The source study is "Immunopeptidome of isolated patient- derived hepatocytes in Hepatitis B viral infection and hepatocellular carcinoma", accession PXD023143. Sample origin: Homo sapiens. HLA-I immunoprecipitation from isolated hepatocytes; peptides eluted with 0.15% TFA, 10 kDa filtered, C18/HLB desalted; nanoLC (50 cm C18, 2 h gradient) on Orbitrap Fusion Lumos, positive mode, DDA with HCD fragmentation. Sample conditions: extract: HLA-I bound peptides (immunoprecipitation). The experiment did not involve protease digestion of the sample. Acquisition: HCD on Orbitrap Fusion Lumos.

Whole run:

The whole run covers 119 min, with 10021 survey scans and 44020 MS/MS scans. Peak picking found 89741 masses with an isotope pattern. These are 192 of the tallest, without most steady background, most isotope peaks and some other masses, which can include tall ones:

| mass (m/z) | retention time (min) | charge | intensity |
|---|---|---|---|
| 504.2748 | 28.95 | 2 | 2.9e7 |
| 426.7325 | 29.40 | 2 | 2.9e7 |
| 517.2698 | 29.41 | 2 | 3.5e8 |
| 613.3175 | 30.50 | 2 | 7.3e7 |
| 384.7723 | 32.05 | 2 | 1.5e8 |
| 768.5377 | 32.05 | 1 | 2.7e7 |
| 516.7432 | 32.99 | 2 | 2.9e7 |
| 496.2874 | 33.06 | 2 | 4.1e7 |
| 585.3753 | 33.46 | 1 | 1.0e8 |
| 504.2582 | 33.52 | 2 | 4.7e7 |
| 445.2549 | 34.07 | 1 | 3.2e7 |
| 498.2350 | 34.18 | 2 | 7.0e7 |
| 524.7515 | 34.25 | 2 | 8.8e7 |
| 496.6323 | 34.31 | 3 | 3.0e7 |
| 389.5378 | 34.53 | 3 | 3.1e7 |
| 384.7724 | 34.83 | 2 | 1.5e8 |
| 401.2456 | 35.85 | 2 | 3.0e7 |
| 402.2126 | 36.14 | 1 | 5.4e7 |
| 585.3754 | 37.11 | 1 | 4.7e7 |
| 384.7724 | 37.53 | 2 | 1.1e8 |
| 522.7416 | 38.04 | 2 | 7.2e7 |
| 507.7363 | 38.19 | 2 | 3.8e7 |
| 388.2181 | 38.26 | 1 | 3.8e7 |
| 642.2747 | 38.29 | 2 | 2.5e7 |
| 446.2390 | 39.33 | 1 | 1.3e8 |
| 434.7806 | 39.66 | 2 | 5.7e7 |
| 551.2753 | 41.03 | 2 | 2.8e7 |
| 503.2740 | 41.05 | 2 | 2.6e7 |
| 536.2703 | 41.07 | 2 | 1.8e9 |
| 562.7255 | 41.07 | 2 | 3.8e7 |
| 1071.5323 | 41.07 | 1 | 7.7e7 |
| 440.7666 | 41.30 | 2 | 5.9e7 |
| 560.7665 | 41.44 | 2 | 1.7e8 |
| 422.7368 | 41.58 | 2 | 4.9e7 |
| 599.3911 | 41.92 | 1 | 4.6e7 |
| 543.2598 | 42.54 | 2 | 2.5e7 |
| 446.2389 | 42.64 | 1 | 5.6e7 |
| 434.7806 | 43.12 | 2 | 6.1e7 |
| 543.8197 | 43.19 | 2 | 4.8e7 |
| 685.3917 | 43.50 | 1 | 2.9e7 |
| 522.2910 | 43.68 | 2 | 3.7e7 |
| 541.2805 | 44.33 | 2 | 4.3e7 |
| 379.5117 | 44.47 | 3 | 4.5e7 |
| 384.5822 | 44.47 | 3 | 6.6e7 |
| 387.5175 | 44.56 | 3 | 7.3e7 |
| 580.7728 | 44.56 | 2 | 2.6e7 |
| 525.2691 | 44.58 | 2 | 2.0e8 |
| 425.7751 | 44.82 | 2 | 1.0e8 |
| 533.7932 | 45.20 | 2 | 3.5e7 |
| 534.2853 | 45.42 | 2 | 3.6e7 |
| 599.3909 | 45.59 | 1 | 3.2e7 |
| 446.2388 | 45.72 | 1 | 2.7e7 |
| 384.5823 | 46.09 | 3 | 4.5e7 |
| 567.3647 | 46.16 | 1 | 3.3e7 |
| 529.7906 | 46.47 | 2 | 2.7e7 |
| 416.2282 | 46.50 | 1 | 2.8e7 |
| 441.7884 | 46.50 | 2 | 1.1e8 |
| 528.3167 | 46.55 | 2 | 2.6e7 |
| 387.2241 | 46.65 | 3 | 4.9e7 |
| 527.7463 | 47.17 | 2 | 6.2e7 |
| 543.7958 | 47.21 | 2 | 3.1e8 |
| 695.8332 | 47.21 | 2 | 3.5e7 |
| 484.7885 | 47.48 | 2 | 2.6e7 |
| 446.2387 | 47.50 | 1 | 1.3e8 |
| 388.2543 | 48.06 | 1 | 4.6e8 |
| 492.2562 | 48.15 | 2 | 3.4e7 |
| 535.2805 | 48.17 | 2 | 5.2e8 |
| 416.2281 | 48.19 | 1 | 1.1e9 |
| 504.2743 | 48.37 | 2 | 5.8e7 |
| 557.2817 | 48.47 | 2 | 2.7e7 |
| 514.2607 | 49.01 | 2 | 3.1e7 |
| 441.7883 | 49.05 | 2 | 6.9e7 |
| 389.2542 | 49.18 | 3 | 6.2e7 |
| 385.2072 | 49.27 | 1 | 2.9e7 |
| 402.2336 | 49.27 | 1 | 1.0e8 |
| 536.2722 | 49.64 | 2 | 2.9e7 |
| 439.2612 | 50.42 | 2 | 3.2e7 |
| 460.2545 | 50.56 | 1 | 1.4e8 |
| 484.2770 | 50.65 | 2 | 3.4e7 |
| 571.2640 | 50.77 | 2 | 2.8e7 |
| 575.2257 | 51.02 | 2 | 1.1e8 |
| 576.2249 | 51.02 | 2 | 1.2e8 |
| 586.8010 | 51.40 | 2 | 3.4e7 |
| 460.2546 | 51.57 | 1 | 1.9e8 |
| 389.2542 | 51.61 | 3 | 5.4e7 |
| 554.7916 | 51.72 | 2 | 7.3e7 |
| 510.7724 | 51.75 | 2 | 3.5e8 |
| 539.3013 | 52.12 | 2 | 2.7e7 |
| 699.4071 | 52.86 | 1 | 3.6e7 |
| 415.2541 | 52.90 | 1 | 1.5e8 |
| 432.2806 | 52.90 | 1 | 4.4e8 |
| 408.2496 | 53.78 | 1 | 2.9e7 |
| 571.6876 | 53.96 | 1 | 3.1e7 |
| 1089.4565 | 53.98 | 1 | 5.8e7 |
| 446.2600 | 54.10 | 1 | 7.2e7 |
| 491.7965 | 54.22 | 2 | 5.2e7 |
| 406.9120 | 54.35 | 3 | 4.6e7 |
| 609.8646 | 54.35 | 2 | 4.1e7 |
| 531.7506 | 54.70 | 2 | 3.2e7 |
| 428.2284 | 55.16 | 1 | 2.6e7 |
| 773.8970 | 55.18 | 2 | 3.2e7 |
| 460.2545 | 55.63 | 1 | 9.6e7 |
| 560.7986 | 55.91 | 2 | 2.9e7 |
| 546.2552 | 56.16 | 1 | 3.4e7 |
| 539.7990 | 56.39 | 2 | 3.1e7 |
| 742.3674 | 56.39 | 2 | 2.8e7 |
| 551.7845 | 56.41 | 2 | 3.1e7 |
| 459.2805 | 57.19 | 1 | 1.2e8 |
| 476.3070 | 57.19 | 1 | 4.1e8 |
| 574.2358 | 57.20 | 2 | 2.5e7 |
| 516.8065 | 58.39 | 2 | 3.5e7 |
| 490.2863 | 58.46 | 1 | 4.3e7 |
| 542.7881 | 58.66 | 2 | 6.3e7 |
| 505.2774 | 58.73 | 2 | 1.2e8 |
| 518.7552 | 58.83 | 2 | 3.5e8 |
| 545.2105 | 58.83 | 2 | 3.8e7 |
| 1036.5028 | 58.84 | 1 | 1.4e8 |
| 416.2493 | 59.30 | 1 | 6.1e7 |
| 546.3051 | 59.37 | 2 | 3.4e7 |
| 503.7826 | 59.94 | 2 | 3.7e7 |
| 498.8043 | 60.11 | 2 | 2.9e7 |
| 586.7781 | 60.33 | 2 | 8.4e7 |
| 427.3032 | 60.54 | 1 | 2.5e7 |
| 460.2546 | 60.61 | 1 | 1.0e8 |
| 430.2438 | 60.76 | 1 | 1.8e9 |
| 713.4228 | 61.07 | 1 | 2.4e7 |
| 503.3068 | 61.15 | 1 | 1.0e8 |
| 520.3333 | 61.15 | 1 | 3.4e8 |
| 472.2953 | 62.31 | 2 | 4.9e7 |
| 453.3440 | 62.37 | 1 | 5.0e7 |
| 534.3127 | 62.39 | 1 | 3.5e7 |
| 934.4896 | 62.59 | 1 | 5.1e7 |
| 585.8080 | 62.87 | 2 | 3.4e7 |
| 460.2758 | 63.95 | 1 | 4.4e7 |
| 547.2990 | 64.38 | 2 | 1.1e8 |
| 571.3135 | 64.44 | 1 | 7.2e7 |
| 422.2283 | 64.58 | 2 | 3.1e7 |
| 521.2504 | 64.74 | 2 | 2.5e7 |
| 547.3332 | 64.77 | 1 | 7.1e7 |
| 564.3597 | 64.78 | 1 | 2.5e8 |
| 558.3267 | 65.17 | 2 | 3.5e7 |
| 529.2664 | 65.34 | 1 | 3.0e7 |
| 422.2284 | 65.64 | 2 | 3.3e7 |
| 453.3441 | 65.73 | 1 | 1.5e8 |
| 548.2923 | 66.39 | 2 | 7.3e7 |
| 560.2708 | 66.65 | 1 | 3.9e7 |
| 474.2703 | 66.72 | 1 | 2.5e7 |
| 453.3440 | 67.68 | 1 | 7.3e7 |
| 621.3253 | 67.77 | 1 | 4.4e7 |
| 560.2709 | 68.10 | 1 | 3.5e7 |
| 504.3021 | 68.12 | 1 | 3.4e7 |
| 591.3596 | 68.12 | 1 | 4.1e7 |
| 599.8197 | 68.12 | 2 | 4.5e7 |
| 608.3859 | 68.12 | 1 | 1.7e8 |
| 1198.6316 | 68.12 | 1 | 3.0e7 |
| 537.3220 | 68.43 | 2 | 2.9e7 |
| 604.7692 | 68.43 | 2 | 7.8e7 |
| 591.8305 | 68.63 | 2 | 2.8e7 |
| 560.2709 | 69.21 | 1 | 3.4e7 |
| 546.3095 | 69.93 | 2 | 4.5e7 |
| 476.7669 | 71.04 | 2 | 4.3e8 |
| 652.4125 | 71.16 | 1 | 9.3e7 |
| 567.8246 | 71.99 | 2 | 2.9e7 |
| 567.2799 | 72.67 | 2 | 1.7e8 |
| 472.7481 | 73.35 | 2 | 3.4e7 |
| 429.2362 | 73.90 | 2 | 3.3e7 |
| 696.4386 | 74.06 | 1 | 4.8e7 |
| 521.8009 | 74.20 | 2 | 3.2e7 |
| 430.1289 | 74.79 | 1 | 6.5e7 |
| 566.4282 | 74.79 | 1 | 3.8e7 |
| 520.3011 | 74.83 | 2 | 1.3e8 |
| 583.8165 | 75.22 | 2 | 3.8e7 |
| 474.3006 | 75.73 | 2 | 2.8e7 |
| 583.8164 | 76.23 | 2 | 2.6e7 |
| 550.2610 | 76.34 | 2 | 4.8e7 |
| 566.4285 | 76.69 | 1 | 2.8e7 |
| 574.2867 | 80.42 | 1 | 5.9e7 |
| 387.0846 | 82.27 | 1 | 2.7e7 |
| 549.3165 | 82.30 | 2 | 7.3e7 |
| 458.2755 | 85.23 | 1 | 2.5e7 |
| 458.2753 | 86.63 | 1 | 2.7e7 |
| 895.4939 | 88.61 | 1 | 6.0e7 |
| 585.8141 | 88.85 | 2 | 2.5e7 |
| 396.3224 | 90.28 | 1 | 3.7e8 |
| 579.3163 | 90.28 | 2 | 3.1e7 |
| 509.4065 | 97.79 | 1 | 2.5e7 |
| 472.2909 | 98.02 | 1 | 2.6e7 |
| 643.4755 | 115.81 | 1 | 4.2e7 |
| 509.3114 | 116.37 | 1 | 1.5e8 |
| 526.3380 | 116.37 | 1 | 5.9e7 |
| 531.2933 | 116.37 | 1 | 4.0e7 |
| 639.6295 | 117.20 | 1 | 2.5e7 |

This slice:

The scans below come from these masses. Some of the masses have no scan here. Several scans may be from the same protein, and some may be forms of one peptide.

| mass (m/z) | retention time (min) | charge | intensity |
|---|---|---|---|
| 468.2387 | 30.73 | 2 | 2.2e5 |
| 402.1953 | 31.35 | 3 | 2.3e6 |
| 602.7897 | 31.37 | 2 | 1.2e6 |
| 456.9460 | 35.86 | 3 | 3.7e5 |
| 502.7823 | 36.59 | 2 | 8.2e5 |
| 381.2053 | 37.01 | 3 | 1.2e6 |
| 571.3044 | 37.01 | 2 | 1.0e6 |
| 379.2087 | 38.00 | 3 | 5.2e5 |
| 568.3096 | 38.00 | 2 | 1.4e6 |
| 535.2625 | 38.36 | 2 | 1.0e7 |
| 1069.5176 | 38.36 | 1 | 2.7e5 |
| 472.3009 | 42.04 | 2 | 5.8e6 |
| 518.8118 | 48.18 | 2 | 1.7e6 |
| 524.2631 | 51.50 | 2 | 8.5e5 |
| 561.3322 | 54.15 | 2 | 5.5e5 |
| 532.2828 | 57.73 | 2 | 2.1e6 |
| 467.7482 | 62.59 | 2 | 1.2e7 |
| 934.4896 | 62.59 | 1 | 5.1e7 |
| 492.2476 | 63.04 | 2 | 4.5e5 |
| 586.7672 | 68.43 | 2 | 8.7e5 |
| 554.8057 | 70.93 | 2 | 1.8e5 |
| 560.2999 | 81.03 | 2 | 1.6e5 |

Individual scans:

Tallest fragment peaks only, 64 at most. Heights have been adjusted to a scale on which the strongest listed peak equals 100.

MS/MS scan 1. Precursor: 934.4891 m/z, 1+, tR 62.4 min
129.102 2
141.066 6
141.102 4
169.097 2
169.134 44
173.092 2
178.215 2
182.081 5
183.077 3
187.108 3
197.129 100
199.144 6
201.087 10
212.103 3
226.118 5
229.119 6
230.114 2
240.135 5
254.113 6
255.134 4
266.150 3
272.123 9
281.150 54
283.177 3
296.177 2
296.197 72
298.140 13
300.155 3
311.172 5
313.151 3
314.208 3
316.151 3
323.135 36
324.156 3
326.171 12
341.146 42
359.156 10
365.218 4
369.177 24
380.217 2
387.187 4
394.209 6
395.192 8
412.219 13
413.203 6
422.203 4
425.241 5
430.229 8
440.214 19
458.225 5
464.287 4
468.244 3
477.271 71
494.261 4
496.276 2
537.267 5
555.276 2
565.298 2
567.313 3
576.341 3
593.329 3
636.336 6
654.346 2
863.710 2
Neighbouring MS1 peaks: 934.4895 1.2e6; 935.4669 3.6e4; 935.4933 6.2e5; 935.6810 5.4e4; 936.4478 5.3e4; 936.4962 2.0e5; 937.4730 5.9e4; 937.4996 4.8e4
Likeliest peptide: EAASVPVVY (0.99)
Protein: Fatty acid synthase (FASN, P49327)
Assigned peaks:
182.081 y1
281.150 y2
380.217 y3
477.271 y4
576.341 y5
201.087 b2
272.123 b3
359.156 b4
458.225 b5
555.276 b6
654.346 b7
341.146 b4-H2O
440.214 b5-H2O
537.267 b6-H2O
636.336 b7-H2O
173.092 a2
430.229 a5
212.103 internal AAS-H2O
230.114 internal AAS
296.197 internal VPV

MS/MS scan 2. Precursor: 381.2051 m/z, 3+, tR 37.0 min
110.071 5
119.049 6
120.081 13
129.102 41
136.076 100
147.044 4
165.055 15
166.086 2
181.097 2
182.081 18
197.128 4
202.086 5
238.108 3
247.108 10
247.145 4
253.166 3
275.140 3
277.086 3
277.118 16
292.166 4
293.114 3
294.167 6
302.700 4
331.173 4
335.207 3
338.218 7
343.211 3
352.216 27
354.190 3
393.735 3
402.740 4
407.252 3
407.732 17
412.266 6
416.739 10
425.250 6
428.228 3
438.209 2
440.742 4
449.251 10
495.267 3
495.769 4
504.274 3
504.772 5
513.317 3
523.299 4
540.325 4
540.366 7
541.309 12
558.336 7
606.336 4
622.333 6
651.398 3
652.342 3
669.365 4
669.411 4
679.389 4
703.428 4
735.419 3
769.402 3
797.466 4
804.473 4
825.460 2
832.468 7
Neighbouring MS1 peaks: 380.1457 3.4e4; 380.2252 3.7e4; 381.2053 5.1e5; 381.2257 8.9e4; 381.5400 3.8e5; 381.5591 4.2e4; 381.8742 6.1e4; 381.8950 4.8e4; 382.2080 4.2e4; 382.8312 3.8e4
Likeliest peptide: YKLRAAEQY (0.99)
Protein: Fatty acid synthase (FASN, P49327)
Assigned peaks:
182.081 y1
292.166 b2
703.428 b6
352.216 b6 2+
832.468 b7
416.739 b7 2+
293.114 y2-NH3
275.140 b2-NH3
343.211 b6-H2O 2+
407.732 b7-H2O 2+
804.473 a7
412.266 internal LRAA
428.228 internal RAAE
136.076 immonium Y

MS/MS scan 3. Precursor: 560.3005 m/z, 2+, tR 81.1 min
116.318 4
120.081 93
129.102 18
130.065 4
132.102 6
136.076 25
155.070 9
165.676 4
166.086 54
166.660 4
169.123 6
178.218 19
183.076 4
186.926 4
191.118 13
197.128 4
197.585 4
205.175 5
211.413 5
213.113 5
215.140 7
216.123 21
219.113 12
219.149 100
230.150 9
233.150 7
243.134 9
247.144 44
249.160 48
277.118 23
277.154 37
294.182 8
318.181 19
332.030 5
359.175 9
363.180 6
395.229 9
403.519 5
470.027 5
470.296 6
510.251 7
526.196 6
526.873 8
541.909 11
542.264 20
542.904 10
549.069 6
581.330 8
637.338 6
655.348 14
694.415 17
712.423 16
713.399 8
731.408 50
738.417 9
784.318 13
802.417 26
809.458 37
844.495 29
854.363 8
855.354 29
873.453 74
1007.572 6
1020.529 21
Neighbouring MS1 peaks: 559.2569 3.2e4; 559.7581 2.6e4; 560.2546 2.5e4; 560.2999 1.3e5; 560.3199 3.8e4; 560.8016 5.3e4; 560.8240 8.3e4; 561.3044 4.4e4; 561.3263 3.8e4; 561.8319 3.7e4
Likeliest peptide: VFAFIM(+15.99)TKF (0.99)
Protein: eEF1A lysine and N-terminal methyltransferase (METTL13, Q8N6R0)
Assigned peaks:
166.086 y1
294.182 y2
395.229 y3
542.264 y4
655.348 y5
802.417 y6
873.453 y7
1020.529 y8
247.144 b2
318.181 b3
277.154 y2-NH3
637.338 y5-H2O
738.417 y6-CH4SO
809.458 y7-CH4SO
219.149 a2
191.118 internal FA-CO
219.113 internal FA
230.150 internal TK
120.081 immonium F

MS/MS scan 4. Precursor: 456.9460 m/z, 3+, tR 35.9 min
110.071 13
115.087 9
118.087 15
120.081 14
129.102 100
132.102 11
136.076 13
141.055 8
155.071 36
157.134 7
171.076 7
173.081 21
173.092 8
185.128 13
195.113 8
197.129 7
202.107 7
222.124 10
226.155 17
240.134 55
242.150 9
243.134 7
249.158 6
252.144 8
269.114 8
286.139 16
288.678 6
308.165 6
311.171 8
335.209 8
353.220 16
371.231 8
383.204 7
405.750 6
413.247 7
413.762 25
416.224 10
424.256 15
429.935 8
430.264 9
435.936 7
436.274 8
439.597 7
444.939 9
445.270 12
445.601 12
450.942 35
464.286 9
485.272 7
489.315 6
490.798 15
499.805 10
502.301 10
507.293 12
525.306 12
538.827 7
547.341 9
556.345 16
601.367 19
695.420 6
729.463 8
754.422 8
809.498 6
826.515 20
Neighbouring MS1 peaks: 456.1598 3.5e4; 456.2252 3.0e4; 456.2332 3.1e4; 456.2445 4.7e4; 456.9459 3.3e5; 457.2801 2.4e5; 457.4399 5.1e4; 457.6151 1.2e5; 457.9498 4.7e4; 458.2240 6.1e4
Likeliest peptide: EKIATPKVKNQL (0.99)
Protein: Glutathione S-transferase kappa 1 (GSTK1, Q9Y2Q3)
Assigned peaks:
132.102 y1
502.301 y4
601.367 y5
729.463 y6
826.515 y7
413.762 y7 2+
464.286 y8 2+
499.805 y9 2+
556.345 y10 2+
371.231 b3
242.150 y2-H2O
243.134 y2-NH3
485.272 y4-NH3
809.498 y7-NH3
490.798 y9-H2O 2+
547.341 y10-H2O 2+
240.134 b2-H2O
353.220 b3-H2O
424.256 b4-H2O
525.306 b5-H2O
489.315 b9-H2O 2+
450.942 precursor-H2O 3+
695.420 internal PKVKNQ

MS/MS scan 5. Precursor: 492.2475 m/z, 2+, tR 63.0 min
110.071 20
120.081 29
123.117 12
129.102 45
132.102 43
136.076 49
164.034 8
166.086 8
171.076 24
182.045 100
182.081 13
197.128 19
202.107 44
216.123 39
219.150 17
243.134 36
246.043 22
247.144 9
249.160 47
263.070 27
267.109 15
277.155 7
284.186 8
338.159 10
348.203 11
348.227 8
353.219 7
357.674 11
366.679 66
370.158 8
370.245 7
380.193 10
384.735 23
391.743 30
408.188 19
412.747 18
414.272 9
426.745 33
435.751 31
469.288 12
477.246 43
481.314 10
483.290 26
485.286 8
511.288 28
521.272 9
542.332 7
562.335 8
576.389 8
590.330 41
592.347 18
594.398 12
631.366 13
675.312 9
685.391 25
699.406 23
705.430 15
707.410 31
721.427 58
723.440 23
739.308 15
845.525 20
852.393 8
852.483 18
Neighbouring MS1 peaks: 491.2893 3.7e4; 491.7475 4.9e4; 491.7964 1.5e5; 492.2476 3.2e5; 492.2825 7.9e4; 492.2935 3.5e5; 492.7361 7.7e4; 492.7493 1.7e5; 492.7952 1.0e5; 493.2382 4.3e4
Likeliest peptide: DM(+15.99)PIHELL (0.95)
Protein: Mesoderm induction early response protein 1 (MIER1, Q8N108)
Assigned peaks:
132.102 y1
511.288 y4
721.427 y6
263.070 b2
739.308 b6
370.158 b6 2+
852.393 b7
247.144 y4-H2O 2+
675.312 b6-CH4SO
110.071 immonium H

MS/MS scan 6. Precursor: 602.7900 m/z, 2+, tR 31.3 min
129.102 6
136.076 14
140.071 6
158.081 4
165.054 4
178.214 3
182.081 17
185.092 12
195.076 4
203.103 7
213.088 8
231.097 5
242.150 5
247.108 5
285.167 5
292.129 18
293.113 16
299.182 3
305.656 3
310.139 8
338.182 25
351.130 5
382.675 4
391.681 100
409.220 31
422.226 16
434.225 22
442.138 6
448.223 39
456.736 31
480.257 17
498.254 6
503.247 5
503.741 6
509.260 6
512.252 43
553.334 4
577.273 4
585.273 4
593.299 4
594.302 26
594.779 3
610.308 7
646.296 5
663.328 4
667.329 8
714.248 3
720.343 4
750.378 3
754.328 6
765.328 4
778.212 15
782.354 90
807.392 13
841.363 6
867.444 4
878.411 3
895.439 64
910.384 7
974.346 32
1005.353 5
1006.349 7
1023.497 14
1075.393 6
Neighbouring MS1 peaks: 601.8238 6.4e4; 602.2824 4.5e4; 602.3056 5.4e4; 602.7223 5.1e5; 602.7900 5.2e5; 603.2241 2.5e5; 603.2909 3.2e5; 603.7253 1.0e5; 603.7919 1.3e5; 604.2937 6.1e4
Likeliest peptide: RQHSTGDLQY (0.99)
Protein: Transcription factor Spi-C (SPIC, Q8N5J4)
Assigned peaks:
182.081 y1
310.139 y2
285.167 b2
422.226 b3
509.260 b4
610.308 b5
305.656 b5 2+
667.329 b6
782.354 b7
391.681 b7 2+
895.439 b8
448.223 b8 2+
1023.497 b9
512.252 b9 2+
292.129 y2-H2O
293.113 y2-NH3
765.328 b7-NH3
382.675 b7-H2O 2+
878.411 b8-NH3
503.247 b9-H2O 2+
503.741 b9-NH3 2+
867.444 a8
242.150 internal LQ
136.076 immonium Y

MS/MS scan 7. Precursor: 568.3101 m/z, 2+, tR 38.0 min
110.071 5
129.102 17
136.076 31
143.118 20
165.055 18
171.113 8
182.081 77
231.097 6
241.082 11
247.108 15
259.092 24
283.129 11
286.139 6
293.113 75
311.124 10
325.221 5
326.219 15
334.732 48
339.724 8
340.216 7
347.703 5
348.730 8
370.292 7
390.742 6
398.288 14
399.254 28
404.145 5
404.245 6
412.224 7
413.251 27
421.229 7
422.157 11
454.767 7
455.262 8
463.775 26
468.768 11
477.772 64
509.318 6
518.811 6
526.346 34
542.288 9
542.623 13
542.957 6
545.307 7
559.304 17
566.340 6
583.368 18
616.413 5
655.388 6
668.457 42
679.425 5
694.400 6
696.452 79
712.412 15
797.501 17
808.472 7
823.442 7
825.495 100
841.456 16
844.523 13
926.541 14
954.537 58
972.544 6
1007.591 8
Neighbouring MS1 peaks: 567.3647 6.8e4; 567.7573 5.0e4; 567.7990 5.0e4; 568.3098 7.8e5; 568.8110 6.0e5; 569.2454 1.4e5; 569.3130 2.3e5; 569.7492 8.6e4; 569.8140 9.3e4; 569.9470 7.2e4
Likeliest peptide: RKIQGIEEY (0.99)
Protein: Cytoplasmic dynein 1 light intermediate chain 1 (DYNC1LI1, Q9Y6G9)
Assigned peaks:
182.081 y1
311.124 y2
398.288 b3
526.346 b4
583.368 b5
696.452 b6
348.730 b6 2+
825.495 b7
413.251 b7 2+
954.537 b8
477.772 b8 2+
293.113 y2-H2O
422.157 y3-H2O
509.318 b4-NH3
566.340 b5-NH3
679.425 b6-NH3
339.724 b6-H2O 2+
340.216 b6-NH3 2+
808.472 b7-NH3
404.245 b7-H2O 2+
468.768 b8-H2O 2+
370.292 a3
668.457 a6
797.501 a7
926.541 a8
559.304 precursor-H2O 2+
143.118 internal GI-CO
171.113 internal GI
231.097 internal EE-CO
241.082 internal EE-H2O
259.092 internal EE
136.076 immonium Y

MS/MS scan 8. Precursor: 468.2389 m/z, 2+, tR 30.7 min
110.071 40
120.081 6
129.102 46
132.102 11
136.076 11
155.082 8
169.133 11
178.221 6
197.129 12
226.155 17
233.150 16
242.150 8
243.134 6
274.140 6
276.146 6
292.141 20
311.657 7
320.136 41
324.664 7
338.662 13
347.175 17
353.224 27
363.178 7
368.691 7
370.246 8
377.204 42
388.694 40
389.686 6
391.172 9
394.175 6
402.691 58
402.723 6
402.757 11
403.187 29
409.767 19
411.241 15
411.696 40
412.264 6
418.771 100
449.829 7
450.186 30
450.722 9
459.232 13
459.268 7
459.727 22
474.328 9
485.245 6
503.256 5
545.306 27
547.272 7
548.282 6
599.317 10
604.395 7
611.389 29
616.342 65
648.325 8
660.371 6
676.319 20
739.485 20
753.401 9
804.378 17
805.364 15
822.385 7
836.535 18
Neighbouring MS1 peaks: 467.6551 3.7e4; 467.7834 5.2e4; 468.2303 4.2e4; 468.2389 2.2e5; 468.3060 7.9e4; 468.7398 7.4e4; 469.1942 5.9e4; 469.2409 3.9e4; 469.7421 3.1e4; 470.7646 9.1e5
Likeliest peptide: (-17.03)-QAHAREQL (0.99)
Protein: 2-Hydroxyacid oxidase 2 (HAO2, Q9NYQ3)
Assigned peaks:
132.102 y1
545.306 y4
616.342 y5
753.401 y6
377.204 y6 2+
320.136 b3
391.172 b4
547.272 b5
274.140 b5 2+
676.319 b6
338.662 b6 2+
804.378 b7
402.691 b7 2+
242.150 y2-H2O
243.134 y2-NH3
599.317 y5-NH3
368.691 y6-NH3 2+
394.175 b7-NH3 2+
155.082 a2
292.141 a3
363.178 a4
648.325 a6
459.232 precursor-H2O 2+
459.727 precursor-NH3 2+
485.245 internal AREQ
110.071 immonium H
Likely co-fragmented peptide: VPKHKLTL (2+), giving b2 197.129, y2 233.150, y4 474.328, y5 611.389, y6 739.485, y7 836.535

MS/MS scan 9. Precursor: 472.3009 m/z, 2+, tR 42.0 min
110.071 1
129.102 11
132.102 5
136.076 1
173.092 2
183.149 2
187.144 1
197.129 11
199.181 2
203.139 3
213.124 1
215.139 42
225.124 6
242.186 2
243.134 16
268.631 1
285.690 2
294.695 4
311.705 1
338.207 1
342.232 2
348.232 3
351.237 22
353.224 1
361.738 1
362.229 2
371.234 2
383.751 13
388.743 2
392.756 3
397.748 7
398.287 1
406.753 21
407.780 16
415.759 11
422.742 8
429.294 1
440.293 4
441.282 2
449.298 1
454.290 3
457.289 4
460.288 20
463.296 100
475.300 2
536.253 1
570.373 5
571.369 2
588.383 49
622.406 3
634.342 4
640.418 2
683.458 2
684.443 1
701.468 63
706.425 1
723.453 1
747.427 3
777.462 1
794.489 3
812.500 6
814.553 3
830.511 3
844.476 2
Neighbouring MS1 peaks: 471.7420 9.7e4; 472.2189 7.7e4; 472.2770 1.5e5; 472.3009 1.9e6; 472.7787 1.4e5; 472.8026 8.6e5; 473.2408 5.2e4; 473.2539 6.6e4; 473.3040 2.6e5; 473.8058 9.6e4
Likeliest peptide: ELLKRTAL (0.99)
Protein: Origin recognition complex subunit 4 (ORC4, O43929)
Assigned peaks:
132.102 y1
203.139 y2
460.288 y4
588.383 y5
294.695 y5 2+
701.468 y6
351.237 y6 2+
814.553 y7
407.780 y7 2+
243.134 b2
640.418 b5
371.234 b6 2+
812.500 b7
406.753 b7 2+
570.373 y5-H2O
285.690 y5-H2O 2+
683.458 y6-H2O
684.443 y6-NH3
342.232 y6-H2O 2+
225.124 b2-H2O
338.207 b3-H2O
622.406 b5-H2O
311.705 b5-H2O 2+
723.453 b6-H2O
362.229 b6-H2O 2+
794.489 b7-H2O
397.748 b7-H2O 2+
215.139 a2
463.296 precursor-H2O 2+
173.092 internal TA
242.186 internal LK
398.287 internal LKR
457.289 internal KRTA

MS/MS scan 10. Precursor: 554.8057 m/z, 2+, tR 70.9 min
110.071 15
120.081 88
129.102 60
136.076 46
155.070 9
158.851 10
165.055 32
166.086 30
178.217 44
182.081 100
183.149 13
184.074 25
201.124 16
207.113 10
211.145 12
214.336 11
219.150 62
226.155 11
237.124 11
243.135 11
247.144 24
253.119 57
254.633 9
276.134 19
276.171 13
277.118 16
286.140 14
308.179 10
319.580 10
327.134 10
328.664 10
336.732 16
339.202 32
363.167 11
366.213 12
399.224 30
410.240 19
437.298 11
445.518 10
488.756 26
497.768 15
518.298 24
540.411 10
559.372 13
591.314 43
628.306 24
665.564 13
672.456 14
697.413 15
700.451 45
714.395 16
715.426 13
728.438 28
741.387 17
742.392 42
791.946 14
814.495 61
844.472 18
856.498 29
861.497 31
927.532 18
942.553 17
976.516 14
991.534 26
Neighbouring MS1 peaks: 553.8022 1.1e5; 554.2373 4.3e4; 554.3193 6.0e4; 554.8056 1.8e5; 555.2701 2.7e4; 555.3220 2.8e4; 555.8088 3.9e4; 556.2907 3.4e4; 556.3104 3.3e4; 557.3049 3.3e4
Likeliest peptide: FKLEPLQAY (0.99)
Protein: GDP-fucose protein O-fucosyltransferase 1 (POFUT1, Q9H488)
Assigned peaks:
182.081 y1
253.119 y2
591.314 y5
276.171 b2
518.298 b4
308.179 b5 2+
728.438 b6
856.498 b7
927.532 b8
363.167 y3-H2O
339.202 internal PLQ
410.240 internal PLQA
120.081 immonium F
136.076 immonium Y

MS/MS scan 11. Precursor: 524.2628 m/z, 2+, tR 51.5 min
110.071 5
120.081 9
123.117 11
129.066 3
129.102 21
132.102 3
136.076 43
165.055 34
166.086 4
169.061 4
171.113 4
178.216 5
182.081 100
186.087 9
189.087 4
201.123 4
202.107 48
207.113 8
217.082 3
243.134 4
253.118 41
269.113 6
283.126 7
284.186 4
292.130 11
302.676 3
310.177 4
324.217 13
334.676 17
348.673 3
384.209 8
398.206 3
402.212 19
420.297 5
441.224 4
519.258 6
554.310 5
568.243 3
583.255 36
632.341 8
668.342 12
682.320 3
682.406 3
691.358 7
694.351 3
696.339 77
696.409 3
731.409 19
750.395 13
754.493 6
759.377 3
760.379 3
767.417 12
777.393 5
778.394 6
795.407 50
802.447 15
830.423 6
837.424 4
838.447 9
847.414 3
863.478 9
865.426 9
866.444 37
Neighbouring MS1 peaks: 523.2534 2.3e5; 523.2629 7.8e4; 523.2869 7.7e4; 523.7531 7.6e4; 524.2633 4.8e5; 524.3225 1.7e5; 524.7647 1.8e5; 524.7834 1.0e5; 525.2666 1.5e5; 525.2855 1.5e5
Likeliest peptide: KGYSM(+15.99)IVAY (0.80)
Protein: Schlafen family member 5 (SLFN5, Q08AF3), if the peptide is right
Assigned peaks:
182.081 y1
253.118 y2
583.255 b5
292.130 b5 2+
696.339 b6
348.673 b6 2+
795.407 b7
398.206 b7 2+
866.444 b8
519.258 b5-CH4SO
283.126 b5-H2O 2+
632.341 b6-CH4SO
731.409 b7-CH4SO
777.393 b7-H2O
802.447 b8-CH4SO
668.342 a6
767.417 a7
838.447 a8
171.113 internal VA
136.076 immonium Y

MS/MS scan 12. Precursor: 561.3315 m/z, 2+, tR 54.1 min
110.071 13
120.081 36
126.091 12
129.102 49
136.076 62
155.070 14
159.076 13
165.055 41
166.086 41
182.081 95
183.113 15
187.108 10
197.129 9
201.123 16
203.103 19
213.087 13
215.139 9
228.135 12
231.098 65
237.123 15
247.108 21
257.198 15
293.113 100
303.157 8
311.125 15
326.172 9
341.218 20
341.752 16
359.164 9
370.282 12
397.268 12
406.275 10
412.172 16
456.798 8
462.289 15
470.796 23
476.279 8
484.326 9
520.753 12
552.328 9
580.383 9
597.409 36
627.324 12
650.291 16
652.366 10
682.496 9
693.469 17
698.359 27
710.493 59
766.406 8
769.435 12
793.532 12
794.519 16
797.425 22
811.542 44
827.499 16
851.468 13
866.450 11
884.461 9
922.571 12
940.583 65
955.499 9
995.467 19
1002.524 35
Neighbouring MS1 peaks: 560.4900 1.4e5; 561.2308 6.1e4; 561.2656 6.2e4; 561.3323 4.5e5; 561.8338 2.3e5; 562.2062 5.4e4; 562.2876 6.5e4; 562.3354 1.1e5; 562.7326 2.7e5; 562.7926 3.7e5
Likeliest peptide: KKLNLLTEY (0.99)
Protein: LIM domain kinase 2 (LIMK2, P53671)
Assigned peaks:
182.081 y1
311.125 y2
412.172 y3
257.198 b2
370.282 b3
484.326 b4
597.409 b5
710.493 b6
811.542 b7
406.275 b7 2+
940.583 b8
470.796 b8 2+
293.113 y2-H2O
580.383 b5-NH3
693.469 b6-NH3
793.532 b7-H2O
794.519 b7-NH3
397.268 b7-H2O 2+
922.571 b8-H2O
682.496 a6
552.328 precursor-H2O 2+
197.129 internal LT-H2O
203.103 internal TE-CO
213.087 internal TE-H2O
215.139 internal LT
228.135 internal LN
231.098 internal TE
341.218 internal LNL
136.076 immonium Y

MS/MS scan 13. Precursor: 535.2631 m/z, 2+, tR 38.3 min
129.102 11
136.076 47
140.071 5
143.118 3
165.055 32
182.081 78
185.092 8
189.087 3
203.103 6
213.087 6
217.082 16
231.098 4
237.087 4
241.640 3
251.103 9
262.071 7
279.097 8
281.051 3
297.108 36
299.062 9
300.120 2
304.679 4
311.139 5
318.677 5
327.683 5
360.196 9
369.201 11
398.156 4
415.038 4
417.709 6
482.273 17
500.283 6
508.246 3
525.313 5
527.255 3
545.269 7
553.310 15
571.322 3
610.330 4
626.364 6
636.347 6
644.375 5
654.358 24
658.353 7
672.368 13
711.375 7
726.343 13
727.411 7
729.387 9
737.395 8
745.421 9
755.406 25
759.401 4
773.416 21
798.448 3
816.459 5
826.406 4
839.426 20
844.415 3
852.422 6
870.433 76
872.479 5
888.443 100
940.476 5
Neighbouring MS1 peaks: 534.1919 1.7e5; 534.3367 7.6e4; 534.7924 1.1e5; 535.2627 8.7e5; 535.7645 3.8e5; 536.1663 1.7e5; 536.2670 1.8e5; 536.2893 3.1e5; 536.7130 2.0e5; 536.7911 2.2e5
Likeliest peptide: ETIRATTDY (0.99)
Protein: Cytosolic phospholipase A2 gamma (PLA2G4C, Q9UP65)
Assigned peaks:
182.081 y1
297.108 y2
398.156 y3
726.343 y6
839.426 y7
940.476 y8
231.098 b2
500.283 b4
571.322 b5
672.368 b6
773.416 b7
888.443 b8
279.097 y2-H2O
213.087 b2-H2O
482.273 b4-H2O
241.640 b4-H2O 2+
553.310 b5-H2O
654.358 b6-H2O
327.683 b6-H2O 2+
755.406 b7-H2O
870.433 b8-H2O
203.103 a2
644.375 a6
745.421 a7
189.087 internal TD-CO
217.082 internal TD
136.076 immonium Y

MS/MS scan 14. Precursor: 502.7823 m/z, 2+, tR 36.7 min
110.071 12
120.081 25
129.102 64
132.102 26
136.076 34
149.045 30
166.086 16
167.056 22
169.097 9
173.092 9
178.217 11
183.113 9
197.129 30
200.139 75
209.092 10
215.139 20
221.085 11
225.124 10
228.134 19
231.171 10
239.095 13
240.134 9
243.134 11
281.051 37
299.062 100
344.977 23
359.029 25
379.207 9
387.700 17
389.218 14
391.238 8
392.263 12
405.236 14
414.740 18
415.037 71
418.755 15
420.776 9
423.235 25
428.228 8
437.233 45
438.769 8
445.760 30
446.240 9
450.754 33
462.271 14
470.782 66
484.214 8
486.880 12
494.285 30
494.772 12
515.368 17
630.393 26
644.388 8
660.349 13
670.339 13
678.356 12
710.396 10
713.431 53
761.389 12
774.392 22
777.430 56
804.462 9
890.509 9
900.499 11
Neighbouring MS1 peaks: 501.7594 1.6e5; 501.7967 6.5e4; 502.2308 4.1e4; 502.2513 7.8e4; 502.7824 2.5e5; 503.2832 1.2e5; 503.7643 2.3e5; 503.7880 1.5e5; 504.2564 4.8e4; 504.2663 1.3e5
Likeliest peptide: NLM(+15.99)DRKVL (0.99)
Protein: Zinc finger CCCH-type antiviral protein 1 (ZC3HAV1, Q7Z2W4)
Assigned peaks:
132.102 y1
231.171 y2
515.368 y4
630.393 y5
777.430 y6
389.218 y6 2+
890.509 y7
445.760 y7 2+
228.134 b2
774.392 b6
387.700 b6 2+
437.233 b7 2+
713.431 y6-CH4SO
710.396 b6-CH4SO
428.228 b7-H2O 2+
200.139 a2
470.782 precursor-CH4SO 2+

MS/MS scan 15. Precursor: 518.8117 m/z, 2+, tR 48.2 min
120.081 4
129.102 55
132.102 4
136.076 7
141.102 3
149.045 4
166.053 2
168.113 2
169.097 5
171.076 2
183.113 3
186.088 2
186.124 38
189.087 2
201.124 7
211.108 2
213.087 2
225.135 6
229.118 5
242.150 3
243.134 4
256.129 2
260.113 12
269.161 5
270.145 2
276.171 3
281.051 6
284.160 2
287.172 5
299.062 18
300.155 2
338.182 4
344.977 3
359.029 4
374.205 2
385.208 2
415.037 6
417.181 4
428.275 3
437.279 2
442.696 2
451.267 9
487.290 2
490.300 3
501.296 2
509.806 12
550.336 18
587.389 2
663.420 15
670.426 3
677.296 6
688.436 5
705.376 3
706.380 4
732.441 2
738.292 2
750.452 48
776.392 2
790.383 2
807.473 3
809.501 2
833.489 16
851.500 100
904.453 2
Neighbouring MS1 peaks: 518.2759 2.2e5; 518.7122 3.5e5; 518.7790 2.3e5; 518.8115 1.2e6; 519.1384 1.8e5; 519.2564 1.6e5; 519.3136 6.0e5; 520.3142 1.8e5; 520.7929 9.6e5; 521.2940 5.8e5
Likeliest peptide: GKTSLVLRY (0.99)
Protein: Ras-related protein Rab-21 (RAB21, Q9UL25)
Assigned peaks:
338.182 y2
451.267 y3
550.336 y4
663.420 y5
750.452 y6
851.500 y7
490.300 y8 2+
186.124 b2
287.172 b3
374.205 b4
487.290 b5
428.275 b8 2+
732.441 y6-H2O
833.489 y7-H2O
168.113 b2-H2O
169.097 b2-NH3
269.161 b3-H2O
270.145 b3-NH3
509.806 precursor-H2O 2+
171.076 internal TS-H2O
183.113 internal SL-H2O
189.087 internal TS
201.124 internal SL
136.076 immonium Y

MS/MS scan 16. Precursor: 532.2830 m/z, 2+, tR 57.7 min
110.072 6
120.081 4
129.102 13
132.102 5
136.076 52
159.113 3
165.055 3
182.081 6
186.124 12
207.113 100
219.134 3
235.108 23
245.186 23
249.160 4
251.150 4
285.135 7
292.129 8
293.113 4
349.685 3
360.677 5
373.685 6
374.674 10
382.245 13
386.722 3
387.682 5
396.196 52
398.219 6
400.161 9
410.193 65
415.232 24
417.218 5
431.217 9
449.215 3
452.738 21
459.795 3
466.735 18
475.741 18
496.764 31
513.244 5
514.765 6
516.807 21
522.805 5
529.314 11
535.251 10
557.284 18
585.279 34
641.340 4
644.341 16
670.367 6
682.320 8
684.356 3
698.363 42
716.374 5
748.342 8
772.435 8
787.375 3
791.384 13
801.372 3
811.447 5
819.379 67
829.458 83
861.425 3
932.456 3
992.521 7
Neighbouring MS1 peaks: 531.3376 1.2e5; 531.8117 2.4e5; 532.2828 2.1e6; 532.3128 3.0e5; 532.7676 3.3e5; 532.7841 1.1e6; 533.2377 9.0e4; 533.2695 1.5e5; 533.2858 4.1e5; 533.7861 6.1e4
Likeliest peptide: AYGKDFHLI (0.99)
Protein: Mesoderm induction early response protein 1 (MIER1, Q8N108)
Assigned peaks:
132.102 y1
245.186 y2
382.245 y3
529.314 y4
644.341 y5
772.435 y6
386.722 y6 2+
829.458 y7
415.232 y7 2+
992.521 y8
496.764 y8 2+
235.108 b2
292.129 b3
535.251 b5
682.320 b6
819.379 b7
410.193 b7 2+
932.456 b8
466.735 b8 2+
811.447 y7-H2O
801.372 b7-H2O
207.113 a2
791.384 a7
186.124 internal GK
251.150 internal HL
285.135 internal FH
398.219 internal FHL
400.161 internal DFH
513.244 internal DFHL
110.072 immonium H
120.081 immonium F
136.076 immonium Y

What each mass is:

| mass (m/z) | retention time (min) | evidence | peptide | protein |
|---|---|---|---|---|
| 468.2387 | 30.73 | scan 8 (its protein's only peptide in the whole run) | (-17.03)-QAHAREQL | HAO2 (rests on one peptide) |
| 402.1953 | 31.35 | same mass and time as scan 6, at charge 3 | RQHSTGDLQY | SPIC |
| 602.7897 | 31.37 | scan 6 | RQHSTGDLQY | SPIC |
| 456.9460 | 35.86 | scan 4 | EKIATPKVKNQL | GSTK1 |
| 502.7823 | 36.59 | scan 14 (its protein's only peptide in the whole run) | NLM(+15.99)DRKVL | ZC3HAV1 (rests on one peptide) |
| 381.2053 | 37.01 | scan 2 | YKLRAAEQY | FASN |
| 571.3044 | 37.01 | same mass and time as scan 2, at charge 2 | YKLRAAEQY | FASN |
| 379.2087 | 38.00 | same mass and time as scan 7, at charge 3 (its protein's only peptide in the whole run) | RKIQGIEEY | DYNC1LI1 (rests on one peptide) |
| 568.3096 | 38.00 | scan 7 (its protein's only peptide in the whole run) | RKIQGIEEY | DYNC1LI1 (rests on one peptide) |
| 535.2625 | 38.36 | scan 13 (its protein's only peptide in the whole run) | ETIRATTDY | PLA2G4C (rests on one peptide) |
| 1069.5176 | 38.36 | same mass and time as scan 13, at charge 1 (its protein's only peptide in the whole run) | ETIRATTDY | PLA2G4C (rests on one peptide) |
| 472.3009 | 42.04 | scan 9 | ELLKRTAL | ORC4 |
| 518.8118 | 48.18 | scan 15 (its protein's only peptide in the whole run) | GKTSLVLRY | RAB21 (rests on one peptide) |
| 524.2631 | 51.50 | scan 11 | KGYSM(+15.99)IVAY (uncertain) | SLFN5, if the peptide is right |
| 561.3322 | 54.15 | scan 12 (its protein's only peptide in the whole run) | KKLNLLTEY | LIMK2 (rests on one peptide) |
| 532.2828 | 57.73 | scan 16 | AYGKDFHLI | MIER1 |
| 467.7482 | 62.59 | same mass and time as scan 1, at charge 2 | EAASVPVVY | FASN |
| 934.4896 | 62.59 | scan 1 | EAASVPVVY | FASN |
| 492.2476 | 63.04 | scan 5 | DM(+15.99)PIHELL | MIER1 |
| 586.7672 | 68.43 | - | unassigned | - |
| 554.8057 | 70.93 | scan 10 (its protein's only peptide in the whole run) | FKLEPLQAY | POFUT1 (rests on one peptide) |
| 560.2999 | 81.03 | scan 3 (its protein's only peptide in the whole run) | VFAFIM(+15.99)TKF | METTL13 (rests on one peptide) |

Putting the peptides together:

- Scans 1 and 2: 2 peptides of Fatty acid synthase (FASN, P49327). These scans cover residues 1644-1652 and 2425-2433 of its 2511 residues.
- Scans 5 and 16: 2 peptides of Mesoderm induction early response protein 1 (MIER1, Q8N108). These scans cover residues 63-70 and 302-310 of its 512 residues.